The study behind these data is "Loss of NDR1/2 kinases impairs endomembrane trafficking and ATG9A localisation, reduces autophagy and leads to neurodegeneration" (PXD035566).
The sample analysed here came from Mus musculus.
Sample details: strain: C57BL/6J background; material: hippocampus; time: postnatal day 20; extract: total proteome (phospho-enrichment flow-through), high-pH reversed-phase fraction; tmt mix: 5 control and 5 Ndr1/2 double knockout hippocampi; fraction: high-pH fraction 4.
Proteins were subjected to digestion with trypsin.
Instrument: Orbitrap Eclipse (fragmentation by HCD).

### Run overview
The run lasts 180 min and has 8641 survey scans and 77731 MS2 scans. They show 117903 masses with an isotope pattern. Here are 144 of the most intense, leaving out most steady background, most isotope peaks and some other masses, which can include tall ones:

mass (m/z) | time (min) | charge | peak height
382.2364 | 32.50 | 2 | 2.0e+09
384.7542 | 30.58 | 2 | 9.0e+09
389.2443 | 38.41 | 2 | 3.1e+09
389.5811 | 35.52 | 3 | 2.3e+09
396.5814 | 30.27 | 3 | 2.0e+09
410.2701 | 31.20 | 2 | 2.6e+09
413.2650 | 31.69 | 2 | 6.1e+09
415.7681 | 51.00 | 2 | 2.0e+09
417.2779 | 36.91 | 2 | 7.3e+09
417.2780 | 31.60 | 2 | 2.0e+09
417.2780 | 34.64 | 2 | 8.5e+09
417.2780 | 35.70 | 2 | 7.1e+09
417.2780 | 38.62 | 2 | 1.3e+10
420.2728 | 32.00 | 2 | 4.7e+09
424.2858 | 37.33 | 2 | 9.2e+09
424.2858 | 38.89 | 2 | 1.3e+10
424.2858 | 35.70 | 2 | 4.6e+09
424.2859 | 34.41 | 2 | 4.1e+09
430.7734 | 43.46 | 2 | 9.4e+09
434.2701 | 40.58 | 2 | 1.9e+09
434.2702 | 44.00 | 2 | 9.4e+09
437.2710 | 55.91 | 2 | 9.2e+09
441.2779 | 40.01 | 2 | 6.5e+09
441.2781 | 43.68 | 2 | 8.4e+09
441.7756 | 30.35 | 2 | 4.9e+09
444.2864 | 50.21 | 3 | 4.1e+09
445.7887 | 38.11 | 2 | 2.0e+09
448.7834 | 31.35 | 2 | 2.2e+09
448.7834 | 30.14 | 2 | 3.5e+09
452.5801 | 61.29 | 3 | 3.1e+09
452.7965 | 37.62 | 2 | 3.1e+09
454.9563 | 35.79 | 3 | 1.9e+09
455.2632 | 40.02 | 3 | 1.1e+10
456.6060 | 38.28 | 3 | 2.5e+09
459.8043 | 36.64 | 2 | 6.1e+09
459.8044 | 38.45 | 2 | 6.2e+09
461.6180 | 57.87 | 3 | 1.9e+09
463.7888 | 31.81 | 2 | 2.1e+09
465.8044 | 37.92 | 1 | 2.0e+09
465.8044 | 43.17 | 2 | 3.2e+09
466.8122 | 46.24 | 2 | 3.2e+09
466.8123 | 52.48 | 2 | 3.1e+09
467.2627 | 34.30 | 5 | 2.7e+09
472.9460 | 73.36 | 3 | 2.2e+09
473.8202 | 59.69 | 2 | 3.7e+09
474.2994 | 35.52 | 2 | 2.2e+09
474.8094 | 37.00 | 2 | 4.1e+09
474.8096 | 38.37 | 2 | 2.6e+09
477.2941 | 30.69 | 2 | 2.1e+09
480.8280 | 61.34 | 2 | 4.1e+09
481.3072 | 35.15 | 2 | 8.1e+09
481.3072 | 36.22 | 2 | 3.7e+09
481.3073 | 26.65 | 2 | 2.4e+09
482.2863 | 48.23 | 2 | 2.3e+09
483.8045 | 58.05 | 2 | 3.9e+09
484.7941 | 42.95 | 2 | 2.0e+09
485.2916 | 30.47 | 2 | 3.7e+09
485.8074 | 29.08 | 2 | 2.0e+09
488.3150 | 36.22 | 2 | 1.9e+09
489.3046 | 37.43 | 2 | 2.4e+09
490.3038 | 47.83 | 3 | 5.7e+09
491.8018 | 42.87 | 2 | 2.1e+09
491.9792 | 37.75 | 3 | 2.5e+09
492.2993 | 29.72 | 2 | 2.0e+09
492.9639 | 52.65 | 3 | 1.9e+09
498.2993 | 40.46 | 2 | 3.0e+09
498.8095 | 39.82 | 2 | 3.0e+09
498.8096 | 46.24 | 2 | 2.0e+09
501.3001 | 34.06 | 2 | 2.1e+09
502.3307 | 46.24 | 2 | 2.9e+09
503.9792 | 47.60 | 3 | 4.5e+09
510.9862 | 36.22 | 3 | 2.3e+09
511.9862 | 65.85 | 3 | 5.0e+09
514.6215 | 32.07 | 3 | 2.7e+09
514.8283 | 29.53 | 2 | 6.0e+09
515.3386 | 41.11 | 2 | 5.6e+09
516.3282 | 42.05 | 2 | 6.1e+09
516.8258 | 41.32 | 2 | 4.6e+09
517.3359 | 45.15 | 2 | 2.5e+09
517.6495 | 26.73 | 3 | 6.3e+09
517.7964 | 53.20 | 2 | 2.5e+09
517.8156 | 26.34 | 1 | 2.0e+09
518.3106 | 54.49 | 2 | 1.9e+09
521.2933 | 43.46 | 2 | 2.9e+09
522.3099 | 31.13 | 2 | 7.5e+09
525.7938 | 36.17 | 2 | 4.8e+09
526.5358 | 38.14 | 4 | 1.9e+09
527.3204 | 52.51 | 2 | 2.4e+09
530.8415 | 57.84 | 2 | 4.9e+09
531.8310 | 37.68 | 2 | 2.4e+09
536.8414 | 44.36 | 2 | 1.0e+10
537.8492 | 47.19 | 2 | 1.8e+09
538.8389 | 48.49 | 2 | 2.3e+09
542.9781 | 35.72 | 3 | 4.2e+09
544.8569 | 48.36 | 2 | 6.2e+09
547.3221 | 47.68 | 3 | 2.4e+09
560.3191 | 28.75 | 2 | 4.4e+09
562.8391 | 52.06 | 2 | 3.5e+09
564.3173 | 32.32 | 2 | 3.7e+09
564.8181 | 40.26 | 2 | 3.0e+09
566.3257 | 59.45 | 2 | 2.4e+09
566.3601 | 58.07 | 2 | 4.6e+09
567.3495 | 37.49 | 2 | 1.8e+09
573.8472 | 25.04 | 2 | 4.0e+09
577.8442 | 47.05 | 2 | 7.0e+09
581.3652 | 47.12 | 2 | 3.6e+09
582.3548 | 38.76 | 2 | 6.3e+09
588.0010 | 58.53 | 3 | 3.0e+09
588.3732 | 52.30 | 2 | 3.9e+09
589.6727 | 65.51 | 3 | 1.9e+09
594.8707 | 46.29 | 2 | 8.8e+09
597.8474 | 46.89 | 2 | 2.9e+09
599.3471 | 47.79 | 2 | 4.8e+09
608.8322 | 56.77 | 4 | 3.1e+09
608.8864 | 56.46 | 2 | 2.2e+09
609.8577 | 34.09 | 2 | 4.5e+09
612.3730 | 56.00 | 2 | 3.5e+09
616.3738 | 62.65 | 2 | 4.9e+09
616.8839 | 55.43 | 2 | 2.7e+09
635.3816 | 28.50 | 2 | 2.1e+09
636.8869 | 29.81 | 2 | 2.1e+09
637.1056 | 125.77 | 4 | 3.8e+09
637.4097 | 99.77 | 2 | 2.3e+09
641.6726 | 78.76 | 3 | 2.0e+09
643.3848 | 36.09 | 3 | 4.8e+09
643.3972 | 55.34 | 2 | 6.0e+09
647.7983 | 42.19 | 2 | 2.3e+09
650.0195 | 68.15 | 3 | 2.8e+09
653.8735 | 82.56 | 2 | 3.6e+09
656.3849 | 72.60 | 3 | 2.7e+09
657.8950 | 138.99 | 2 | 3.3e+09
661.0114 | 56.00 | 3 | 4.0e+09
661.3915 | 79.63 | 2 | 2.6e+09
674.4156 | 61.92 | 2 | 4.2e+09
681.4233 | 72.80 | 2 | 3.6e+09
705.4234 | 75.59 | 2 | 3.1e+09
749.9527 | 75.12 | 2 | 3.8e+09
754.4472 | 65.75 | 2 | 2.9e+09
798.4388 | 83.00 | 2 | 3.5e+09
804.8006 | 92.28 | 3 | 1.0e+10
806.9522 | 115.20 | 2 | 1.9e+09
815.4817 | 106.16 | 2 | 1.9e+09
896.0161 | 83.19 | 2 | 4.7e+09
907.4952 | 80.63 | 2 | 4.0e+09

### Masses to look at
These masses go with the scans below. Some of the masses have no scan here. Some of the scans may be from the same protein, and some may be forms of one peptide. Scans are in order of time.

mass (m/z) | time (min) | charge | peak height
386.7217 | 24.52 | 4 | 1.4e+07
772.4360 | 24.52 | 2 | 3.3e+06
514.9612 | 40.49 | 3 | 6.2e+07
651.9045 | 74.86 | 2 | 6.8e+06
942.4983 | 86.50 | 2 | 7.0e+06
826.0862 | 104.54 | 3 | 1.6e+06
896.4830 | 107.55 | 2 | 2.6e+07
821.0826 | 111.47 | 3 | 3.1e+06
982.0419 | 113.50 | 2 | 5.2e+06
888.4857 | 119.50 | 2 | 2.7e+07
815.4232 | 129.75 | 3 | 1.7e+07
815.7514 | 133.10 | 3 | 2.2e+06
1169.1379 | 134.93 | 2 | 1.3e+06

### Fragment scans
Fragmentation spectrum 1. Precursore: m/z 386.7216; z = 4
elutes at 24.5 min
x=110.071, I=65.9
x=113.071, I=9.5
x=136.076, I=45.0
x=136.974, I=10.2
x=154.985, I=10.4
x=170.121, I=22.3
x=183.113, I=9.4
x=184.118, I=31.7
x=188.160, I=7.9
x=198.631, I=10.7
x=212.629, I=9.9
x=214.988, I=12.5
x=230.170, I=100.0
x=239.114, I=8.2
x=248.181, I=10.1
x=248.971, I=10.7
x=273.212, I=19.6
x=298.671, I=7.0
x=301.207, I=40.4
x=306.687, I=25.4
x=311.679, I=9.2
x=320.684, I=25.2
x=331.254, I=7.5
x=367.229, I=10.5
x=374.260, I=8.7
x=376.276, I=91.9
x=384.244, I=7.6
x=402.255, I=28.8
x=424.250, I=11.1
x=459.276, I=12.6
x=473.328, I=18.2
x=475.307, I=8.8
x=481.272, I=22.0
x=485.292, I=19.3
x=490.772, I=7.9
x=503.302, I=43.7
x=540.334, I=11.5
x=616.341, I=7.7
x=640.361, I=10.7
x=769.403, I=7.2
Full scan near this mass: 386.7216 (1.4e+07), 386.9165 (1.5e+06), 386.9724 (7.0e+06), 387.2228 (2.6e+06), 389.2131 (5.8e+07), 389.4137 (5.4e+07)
Identified fragments: 376.276 is y1, 473.328 is y2, 301.207 is b1, 402.255 is b2, 503.302 is b3, 640.361 is b4, 320.684 is b4^2, 769.403 is b5, 384.244 is b2-18, 485.292 is b3-18, 311.679 is b4-18^2, 273.212 is a1, 374.260 is a2, 475.307 is a3, 239.114 is int(TH), 110.071 is imm. H, 230.170 is whole tag
Putative IDs:
#1 [TMT6plex]-ATTHEIMGPK[TMT6plex] picked at isotope +1 (confidence 90%)
Protein: Phosphatidylinositol-binding clathrin assembly protein (Picalm, Q7M6Y3)

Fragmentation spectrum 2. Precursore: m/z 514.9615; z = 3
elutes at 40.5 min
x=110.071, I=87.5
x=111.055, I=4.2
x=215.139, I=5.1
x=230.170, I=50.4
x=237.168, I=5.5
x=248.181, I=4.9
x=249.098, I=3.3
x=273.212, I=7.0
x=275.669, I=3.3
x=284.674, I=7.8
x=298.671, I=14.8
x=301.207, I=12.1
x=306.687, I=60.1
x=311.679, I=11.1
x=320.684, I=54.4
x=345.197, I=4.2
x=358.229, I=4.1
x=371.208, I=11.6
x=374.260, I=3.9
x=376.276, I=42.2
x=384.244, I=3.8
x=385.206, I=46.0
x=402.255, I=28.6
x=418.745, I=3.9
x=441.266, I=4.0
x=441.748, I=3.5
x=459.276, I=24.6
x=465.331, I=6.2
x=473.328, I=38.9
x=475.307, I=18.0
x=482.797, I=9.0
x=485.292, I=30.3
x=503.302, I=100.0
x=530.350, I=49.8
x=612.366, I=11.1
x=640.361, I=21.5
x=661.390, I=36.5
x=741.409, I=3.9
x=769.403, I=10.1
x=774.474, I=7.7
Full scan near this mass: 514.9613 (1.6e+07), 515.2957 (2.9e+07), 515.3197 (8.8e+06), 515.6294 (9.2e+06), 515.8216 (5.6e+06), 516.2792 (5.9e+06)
Identified fragments: 376.276 is y1, 473.328 is y2, 237.168 is y2^2, 530.350 is y3, 661.390 is y4, 774.474 is y5, 301.207 is b1, 402.255 is b2, 503.302 is b3, 640.361 is b4, 320.684 is b4^2, 769.403 is b5, 385.206 is b5^2, 441.748 is b6^2, 384.244 is b2-18, 485.292 is b3-18, 311.679 is b4-18^2, 273.212 is a1, 374.260 is a2, 475.307 is a3, 612.366 is a4, 741.409 is a5, 110.071 is imm. H, 230.170 is whole tag
Putative IDs:
#1 [TMT6plex]-ATTHEIMGPK[TMT6plex] (confidence 99%)
Protein: Phosphatidylinositol-binding clathrin assembly protein (Picalm, Q7M6Y3)

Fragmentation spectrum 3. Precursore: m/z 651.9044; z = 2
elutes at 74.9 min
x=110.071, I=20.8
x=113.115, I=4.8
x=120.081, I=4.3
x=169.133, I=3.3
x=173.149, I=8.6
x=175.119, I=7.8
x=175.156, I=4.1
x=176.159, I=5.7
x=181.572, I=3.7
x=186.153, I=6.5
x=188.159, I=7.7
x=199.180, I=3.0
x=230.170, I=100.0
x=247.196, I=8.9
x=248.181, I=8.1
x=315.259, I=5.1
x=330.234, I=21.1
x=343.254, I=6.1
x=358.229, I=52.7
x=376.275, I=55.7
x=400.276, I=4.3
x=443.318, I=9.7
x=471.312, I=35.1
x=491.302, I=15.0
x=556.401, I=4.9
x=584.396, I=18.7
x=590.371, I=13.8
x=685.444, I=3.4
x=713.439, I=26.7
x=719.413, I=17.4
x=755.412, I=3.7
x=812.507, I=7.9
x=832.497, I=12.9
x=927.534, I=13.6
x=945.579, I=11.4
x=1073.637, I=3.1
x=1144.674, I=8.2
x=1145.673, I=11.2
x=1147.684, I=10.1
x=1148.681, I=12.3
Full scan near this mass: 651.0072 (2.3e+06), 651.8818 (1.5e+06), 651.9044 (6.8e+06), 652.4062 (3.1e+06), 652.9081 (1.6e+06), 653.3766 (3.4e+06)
Identified fragments: 376.275 is y1, 491.302 is y2, 590.371 is y3, 719.413 is y4, 832.497 is y5, 945.579 is y6, 358.229 is b1, 471.312 is b2, 584.396 is b3, 713.439 is b4, 812.507 is b5, 927.534 is b6, 330.234 is a1, 443.318 is a2, 556.401 is a3, 685.444 is a4, 230.170 is whole tag
Putative IDs:
#1 [TMT6plex]-QLIEVDK[TMT6plex] (confidence 99%)
Protein: Branched-chain-amino-acid aminotransferase, mitochondrial (Bcat2, O35855)

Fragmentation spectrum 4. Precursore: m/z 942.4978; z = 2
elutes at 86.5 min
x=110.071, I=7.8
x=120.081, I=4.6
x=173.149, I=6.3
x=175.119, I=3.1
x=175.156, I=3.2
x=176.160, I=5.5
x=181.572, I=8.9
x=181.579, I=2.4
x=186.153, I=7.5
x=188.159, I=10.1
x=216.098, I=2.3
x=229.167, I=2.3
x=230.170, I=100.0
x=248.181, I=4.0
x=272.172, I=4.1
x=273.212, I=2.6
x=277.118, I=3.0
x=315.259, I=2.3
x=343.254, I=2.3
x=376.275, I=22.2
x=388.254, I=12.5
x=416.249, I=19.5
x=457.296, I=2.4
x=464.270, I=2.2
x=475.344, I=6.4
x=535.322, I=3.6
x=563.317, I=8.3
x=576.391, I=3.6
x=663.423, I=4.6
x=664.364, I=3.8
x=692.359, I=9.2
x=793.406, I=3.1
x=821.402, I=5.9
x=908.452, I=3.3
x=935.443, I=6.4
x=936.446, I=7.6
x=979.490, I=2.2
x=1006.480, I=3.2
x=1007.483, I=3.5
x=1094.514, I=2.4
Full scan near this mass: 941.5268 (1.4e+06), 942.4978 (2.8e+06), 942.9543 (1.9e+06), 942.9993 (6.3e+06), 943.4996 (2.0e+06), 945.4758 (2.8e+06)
Identified fragments: 376.275 is y1, 475.344 is y2, 576.391 is y3, 663.423 is y4, 416.249 is b1, 563.317 is b2, 692.359 is b3, 821.402 is b4, 935.443 is b5, 1006.480 is b6, 388.254 is a1, 535.322 is a2, 664.364 is a3, 793.406 is a4, 120.081 is imm. F, 230.170 is whole tag, 936.446 is b5+i, 1007.483 is b6+i
Putative IDs:
#1 [TMT6plex]-WFEENASQSTVK[TMT6plex] (confidence 99%)
Protein: Interleukin enhancer-binding factor 2 (Ilf2, Q9CXY6)

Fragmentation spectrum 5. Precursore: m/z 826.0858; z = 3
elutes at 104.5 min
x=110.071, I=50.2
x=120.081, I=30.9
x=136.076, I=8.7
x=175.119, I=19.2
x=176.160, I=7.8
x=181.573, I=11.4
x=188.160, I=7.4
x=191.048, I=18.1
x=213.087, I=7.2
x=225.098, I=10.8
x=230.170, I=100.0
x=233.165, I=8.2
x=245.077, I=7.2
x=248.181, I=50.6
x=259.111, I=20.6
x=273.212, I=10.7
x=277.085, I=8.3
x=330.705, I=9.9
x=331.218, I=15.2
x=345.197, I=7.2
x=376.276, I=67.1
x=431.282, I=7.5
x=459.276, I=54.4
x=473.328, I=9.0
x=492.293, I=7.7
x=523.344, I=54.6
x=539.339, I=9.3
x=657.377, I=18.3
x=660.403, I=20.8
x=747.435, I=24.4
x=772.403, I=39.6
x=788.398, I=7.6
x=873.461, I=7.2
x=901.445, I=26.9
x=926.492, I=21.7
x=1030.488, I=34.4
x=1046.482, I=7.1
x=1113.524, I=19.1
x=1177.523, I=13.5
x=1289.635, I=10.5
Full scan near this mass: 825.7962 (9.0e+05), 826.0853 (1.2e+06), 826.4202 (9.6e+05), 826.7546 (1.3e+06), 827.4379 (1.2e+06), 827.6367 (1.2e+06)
Identified fragments: -
Putative IDs: no peptide assigned

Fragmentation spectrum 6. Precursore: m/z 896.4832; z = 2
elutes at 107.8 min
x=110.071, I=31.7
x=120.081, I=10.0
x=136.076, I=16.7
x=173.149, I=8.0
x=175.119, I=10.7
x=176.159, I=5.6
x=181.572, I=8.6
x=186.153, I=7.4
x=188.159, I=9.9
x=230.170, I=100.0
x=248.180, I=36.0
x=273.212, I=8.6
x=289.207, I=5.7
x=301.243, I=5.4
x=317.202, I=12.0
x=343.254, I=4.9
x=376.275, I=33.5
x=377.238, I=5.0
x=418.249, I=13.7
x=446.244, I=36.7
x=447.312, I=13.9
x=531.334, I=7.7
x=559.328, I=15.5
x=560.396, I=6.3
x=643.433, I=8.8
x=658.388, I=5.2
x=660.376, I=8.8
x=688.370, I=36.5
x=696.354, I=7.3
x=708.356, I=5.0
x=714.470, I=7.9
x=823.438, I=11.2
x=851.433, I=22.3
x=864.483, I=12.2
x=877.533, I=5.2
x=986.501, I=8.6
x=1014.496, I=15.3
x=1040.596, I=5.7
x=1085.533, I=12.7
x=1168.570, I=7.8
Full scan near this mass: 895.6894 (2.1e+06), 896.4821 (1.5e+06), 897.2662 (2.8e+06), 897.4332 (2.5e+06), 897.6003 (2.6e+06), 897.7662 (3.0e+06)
Identified fragments: 376.275 is y1, 447.312 is y2, 560.396 is y3, 317.202 is b1, 446.244 is b2, 559.328 is b3, 688.370 is b4, 851.433 is b5, 1014.496 is b6, 1085.533 is b7, 643.433 is y4-64, 714.470 is y5-64, 877.533 is y6-64, 1040.596 is y7-64, 1168.570 is b8-64, 289.207 is a1, 418.249 is a2, 531.334 is a3, 660.376 is a4, 823.438 is a5, 986.501 is a6, 864.483 is prec-64^2, 136.076 is imm. Y, 230.170 is whole tag
Putative IDs:
#1 [TMT6plex]-SEIEYYAM[Oxidation]LAK[TMT6plex] (confidence 99%)
Protein: Large ribosomal subunit protein eL30 (Rpl30, P62889)

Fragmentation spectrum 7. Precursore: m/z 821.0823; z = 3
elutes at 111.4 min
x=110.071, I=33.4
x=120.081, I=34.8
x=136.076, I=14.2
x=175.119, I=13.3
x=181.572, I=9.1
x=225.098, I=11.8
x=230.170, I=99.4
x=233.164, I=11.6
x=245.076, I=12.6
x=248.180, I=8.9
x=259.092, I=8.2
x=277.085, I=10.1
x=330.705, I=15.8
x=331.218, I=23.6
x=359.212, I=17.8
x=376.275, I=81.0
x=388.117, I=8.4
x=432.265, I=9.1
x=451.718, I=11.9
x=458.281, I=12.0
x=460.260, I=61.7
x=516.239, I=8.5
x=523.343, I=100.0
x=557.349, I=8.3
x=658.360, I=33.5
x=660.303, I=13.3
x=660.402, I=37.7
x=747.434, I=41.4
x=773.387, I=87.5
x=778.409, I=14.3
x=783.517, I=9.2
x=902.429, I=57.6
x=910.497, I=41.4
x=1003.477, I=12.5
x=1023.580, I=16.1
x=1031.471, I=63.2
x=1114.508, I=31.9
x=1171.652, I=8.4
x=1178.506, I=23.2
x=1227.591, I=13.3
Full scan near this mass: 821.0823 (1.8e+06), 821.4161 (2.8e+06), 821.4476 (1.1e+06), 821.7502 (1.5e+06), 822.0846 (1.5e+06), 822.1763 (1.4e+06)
Identified fragments: 376.275 is y1, 523.343 is y2, 660.402 is y3, 330.705 is y3^2, 747.434 is y4, 910.497 is y5, 1023.580 is y6, 331.218 is b1, 460.260 is b2, 658.360 is b4, 773.387 is b5, 902.429 is b6, 1031.471 is b7, 1178.506 is b8, 1114.508 is b8-64, 1227.591 is b9-64, 432.265 is a2, 1003.477 is a7, 225.098 is int(SH), 245.076 is int(DE), 259.092 is int(EE), 277.085 is int(EM[Oxidation]), 110.071 is imm. H, 120.081 is imm. F, 136.076 is imm. Y, 230.170 is whole tag
Putative IDs:
#1 [TMT6plex]-TQ[Deamidated]PTDEEM[Oxidation]LFIYSHFK[TMT6plex] (confidence 99%)
Protein: Acyl-CoA-binding protein (Dbi, P31786)

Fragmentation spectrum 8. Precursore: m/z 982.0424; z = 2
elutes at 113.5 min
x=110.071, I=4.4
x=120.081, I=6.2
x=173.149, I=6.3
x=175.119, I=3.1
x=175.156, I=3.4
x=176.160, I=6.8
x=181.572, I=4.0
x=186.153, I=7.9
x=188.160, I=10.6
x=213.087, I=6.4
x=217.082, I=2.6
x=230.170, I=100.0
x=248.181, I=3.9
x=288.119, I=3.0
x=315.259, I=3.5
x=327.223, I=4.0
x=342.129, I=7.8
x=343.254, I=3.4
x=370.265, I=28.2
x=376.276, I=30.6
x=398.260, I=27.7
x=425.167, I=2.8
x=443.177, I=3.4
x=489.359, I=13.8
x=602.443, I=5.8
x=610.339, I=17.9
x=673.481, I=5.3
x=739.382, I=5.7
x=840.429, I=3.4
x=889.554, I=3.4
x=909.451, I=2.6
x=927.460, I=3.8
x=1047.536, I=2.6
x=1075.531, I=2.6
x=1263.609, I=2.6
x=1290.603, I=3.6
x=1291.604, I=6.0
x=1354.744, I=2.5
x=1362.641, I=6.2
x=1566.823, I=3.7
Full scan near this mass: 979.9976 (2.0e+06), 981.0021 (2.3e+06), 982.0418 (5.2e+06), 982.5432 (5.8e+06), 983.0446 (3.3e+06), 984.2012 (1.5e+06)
Identified fragments: 376.276 is y1, 489.359 is y2, 602.443 is y3, 673.481 is y4, 889.554 is y6, 327.223 is b1, 398.260 is b2, 610.339 is b4, 739.382 is b5, 840.429 is b6, 927.460 is b7, 1290.603 is b10, 909.451 is b7-18, 370.265 is a2, 213.087 is int(PD), 217.082 is int(SE), 288.119 is int(SEA), 342.129 is int(PDE), 443.177 is int(PDET), 120.081 is imm. F, 230.170 is whole tag
Putative IDs:
#1 [TMT6plex]-PAPDETSFSEALLK[TMT6plex] (confidence 99%)
Protein: Interleukin enhancer-binding factor 2 (Ilf2, Q9CXY6)

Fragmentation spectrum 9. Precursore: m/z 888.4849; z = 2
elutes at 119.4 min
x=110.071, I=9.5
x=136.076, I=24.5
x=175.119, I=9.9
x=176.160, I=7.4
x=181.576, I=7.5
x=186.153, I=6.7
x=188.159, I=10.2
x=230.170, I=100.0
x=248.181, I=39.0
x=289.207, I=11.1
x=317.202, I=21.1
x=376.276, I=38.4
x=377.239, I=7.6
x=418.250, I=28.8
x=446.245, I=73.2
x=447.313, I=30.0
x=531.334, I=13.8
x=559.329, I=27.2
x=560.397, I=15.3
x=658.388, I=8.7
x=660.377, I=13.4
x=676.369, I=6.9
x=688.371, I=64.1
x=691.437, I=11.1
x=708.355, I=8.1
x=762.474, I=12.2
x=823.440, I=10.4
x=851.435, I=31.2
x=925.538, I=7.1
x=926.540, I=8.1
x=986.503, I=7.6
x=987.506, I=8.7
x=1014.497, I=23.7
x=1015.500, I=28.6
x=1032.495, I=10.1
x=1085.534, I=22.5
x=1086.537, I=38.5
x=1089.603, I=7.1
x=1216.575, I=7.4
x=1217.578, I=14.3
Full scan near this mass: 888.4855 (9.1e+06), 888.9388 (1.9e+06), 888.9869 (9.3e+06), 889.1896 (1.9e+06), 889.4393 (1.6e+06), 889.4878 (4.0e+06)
Compared with scan 6, this peptide measures about 16.00 Da lighter. The peaks in common include scan 6's b3, b4, b5, b6, b7, y1, y2 and y3.
Identified fragments: 376.276 is y1, 447.313 is y2, 560.397 is y3, 691.437 is y4, 762.474 is y5, 925.538 is y6, 317.202 is b1, 446.245 is b2, 559.329 is b3, 688.371 is b4, 851.435 is b5, 1014.497 is b6, 1085.534 is b7, 1216.575 is b8, 289.207 is a1, 418.250 is a2, 531.334 is a3, 660.377 is a4, 823.440 is a5, 986.503 is a6, 136.076 is imm. Y, 230.170 is whole tag, 926.540 is y6+i, 987.506 is a6+i, 1015.500 is b6+i
Putative IDs:
#1 [TMT6plex]-SEIEYYAMLAK[TMT6plex] (confidence 99%)
Protein: Large ribosomal subunit protein eL30 (Rpl30, P62889)

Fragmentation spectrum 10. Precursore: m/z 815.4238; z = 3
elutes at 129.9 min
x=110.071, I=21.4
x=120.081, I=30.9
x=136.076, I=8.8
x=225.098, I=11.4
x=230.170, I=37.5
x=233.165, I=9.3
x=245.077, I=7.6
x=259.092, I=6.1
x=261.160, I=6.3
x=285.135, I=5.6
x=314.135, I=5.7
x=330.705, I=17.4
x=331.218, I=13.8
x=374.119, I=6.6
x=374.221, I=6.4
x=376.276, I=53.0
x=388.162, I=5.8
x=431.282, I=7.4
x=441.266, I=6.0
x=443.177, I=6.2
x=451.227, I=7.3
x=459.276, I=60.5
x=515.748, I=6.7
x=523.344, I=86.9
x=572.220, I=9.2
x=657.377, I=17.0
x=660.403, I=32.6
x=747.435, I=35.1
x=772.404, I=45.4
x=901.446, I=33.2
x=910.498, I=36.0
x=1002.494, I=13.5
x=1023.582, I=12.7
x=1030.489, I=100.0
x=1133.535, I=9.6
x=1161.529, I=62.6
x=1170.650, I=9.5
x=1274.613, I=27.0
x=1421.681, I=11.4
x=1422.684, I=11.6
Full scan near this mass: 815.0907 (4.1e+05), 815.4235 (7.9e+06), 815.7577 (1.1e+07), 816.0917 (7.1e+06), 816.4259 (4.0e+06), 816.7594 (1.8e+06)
Against scan 7, this peptide measures about 16.98 Da lighter. The peaks in common include that scan's b1, y1, y2, y3, y3^2, y4, y5 and y6. Moved by the same mass: that scan's b8 to 1161.529.
Identified fragments: 376.276 is y1, 523.344 is y2, 660.403 is y3, 330.705 is y3^2, 747.435 is y4, 374.221 is y4^2, 910.498 is y5, 1023.582 is y6, 1170.650 is y7, 331.218 is b1, 459.276 is b2, 657.377 is b4, 772.404 is b5, 901.446 is b6, 1030.489 is b7, 1161.529 is b8, 1274.613 is b9, 1421.681 is b10, 441.266 is b2-18, 431.282 is a2, 1002.494 is a7, 1133.535 is a8, 225.098 is int(SH), 233.165 is int(LF-28), 245.077 is int(DE), 259.092 is int(EE), 261.160 is int(LF), 285.135 is int(HF), 314.135 is int(PTD), 374.119 is int(DEE), 388.162 is int(YSH), 443.177 is int(PTDE), 572.220 is int(PTDEE), 110.071 is imm. H, 120.081 is imm. F, 136.076 is imm. Y, 230.170 is whole tag, 1422.684 is b10+i
Putative IDs:
#1 [TMT6plex]-TQPTDEEMLFIYSHFK[TMT6plex] (confidence 99%)
Protein: Acyl-CoA-binding protein (Dbi, P31786)

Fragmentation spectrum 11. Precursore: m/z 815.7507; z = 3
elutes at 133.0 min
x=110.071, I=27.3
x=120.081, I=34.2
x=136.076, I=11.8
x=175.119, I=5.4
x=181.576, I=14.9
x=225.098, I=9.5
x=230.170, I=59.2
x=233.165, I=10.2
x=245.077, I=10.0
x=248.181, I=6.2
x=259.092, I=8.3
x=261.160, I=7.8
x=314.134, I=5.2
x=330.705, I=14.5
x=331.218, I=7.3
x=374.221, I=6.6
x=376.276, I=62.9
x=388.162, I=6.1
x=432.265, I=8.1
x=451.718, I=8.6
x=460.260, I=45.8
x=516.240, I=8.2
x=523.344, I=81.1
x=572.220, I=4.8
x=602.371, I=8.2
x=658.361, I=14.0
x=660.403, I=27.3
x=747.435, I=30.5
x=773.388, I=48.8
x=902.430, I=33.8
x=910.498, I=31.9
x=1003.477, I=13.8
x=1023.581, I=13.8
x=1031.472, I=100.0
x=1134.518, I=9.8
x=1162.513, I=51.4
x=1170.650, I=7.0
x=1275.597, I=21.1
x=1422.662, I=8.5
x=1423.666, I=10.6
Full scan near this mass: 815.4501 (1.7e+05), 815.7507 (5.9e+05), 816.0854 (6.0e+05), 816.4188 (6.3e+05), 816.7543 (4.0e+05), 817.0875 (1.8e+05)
Relative to scan 10, this peptide measures about 0.98 Da heavier. The peaks in common include that scan's y2, y3, y3^2, y4, y4^2, y5, y6 and y7. Shifted by that mass: that scan's b2 to 460.260, b4 to 658.361, b5 to 773.388, b6 to 902.430, b7 to 1031.472.
Identified fragments: 376.276 is y1, 523.344 is y2, 660.403 is y3, 330.705 is y3^2, 747.435 is y4, 374.221 is y4^2, 910.498 is y5, 1023.581 is y6, 1170.650 is y7, 331.218 is b1, 460.260 is b2, 658.361 is b4, 773.388 is b5, 902.430 is b6, 1031.472 is b7, 1162.513 is b8, 1275.597 is b9, 1422.662 is b10, 432.265 is a2, 1003.477 is a7, 1134.518 is a8, 225.098 is int(SH), 233.165 is int(LF-28), 245.077 is int(DE), 259.092 is int(EE), 261.160 is int(LF), 314.134 is int(PTD), 388.162 is int(YSH), 572.220 is int(PTDEE), 110.071 is imm. H, 120.081 is imm. F, 136.076 is imm. Y, 230.170 is whole tag, 1423.666 is b10+i
Putative IDs:
#1 [TMT6plex]-TQ[Deamidated]PTDEEMLFIYSHFK[TMT6plex] (confidence 99%)
Protein: Acyl-CoA-binding protein (Dbi, P31786)

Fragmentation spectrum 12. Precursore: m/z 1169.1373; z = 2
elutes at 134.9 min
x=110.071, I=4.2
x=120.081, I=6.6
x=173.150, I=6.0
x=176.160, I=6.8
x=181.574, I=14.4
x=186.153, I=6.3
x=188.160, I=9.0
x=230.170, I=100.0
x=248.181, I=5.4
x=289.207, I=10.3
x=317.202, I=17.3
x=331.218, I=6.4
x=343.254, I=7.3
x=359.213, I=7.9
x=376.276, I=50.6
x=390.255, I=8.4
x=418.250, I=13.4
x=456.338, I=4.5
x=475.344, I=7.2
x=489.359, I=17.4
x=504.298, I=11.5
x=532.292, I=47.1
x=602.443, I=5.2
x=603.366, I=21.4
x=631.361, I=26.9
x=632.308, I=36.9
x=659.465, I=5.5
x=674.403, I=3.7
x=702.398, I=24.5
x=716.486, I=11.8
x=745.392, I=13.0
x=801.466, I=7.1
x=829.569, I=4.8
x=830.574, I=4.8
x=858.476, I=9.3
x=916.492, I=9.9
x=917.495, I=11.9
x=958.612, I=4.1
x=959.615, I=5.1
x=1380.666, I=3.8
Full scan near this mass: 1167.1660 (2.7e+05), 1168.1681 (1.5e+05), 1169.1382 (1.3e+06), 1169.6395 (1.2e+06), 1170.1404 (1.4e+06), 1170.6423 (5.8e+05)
Identified fragments: 376.276 is y1, 489.359 is y2, 602.443 is y3, 659.465 is y4, 716.486 is y5, 829.569 is y6, 958.612 is y7, 317.202 is b1, 418.250 is b2, 532.292 is b3, 631.361 is b4, 702.398 is b5, 801.466 is b6, 916.492 is b7, 289.207 is a1, 390.255 is a2, 504.298 is a3, 603.366 is a4, 674.403 is a5, 120.081 is imm. F, 230.170 is whole tag, 830.574 is y6+i
Putative IDs:
#1 [TMT6plex]-STNVAVDSGGFDELGGLLK[TMT6plex] (confidence 99%)
Protein: Phosphatidylinositol-binding clathrin assembly protein (Picalm, Q7M6Y3)

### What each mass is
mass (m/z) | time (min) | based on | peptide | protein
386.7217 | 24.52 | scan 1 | [TMT6plex]-ATTHEIMGPK[TMT6plex] picked at isotope +1 | Picalm
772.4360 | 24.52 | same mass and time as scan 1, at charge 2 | [TMT6plex]-ATTHEIMGPK[TMT6plex] picked at isotope +1 | Picalm
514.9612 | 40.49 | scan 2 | [TMT6plex]-ATTHEIMGPK[TMT6plex] | Picalm
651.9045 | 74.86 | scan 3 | [TMT6plex]-QLIEVDK[TMT6plex] | Bcat2
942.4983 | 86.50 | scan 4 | [TMT6plex]-WFEENASQSTVK[TMT6plex] | Ilf2
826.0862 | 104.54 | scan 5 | unknown | -
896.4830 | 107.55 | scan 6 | [TMT6plex]-SEIEYYAM[Oxidation]LAK[TMT6plex] | Rpl30
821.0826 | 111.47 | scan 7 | [TMT6plex]-TQ[Deamidated]PTDEEM[Oxidation]LFIYSHFK[TMT6plex] | Dbi
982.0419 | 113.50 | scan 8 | [TMT6plex]-PAPDETSFSEALLK[TMT6plex] | Ilf2
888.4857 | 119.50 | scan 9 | [TMT6plex]-SEIEYYAMLAK[TMT6plex] | Rpl30
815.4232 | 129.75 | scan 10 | [TMT6plex]-TQPTDEEMLFIYSHFK[TMT6plex] | Dbi
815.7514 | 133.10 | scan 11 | [TMT6plex]-TQ[Deamidated]PTDEEMLFIYSHFK[TMT6plex] | Dbi
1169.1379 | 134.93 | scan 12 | [TMT6plex]-STNVAVDSGGFDELGGLLK[TMT6plex] | Picalm

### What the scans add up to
- Scans 1, 2 and 12: 2 peptides of Phosphatidylinositol-binding clathrin assembly protein (Picalm, Q7M6Y3). These scans cover residues 29-38 and 497-515 of its 660 residues.
- Scans 4 and 8: 2 peptides of Interleukin enhancer-binding factor 2 (Ilf2, Q9CXY6). These scans cover residues 46-59 and 210-221 of its 390 residues.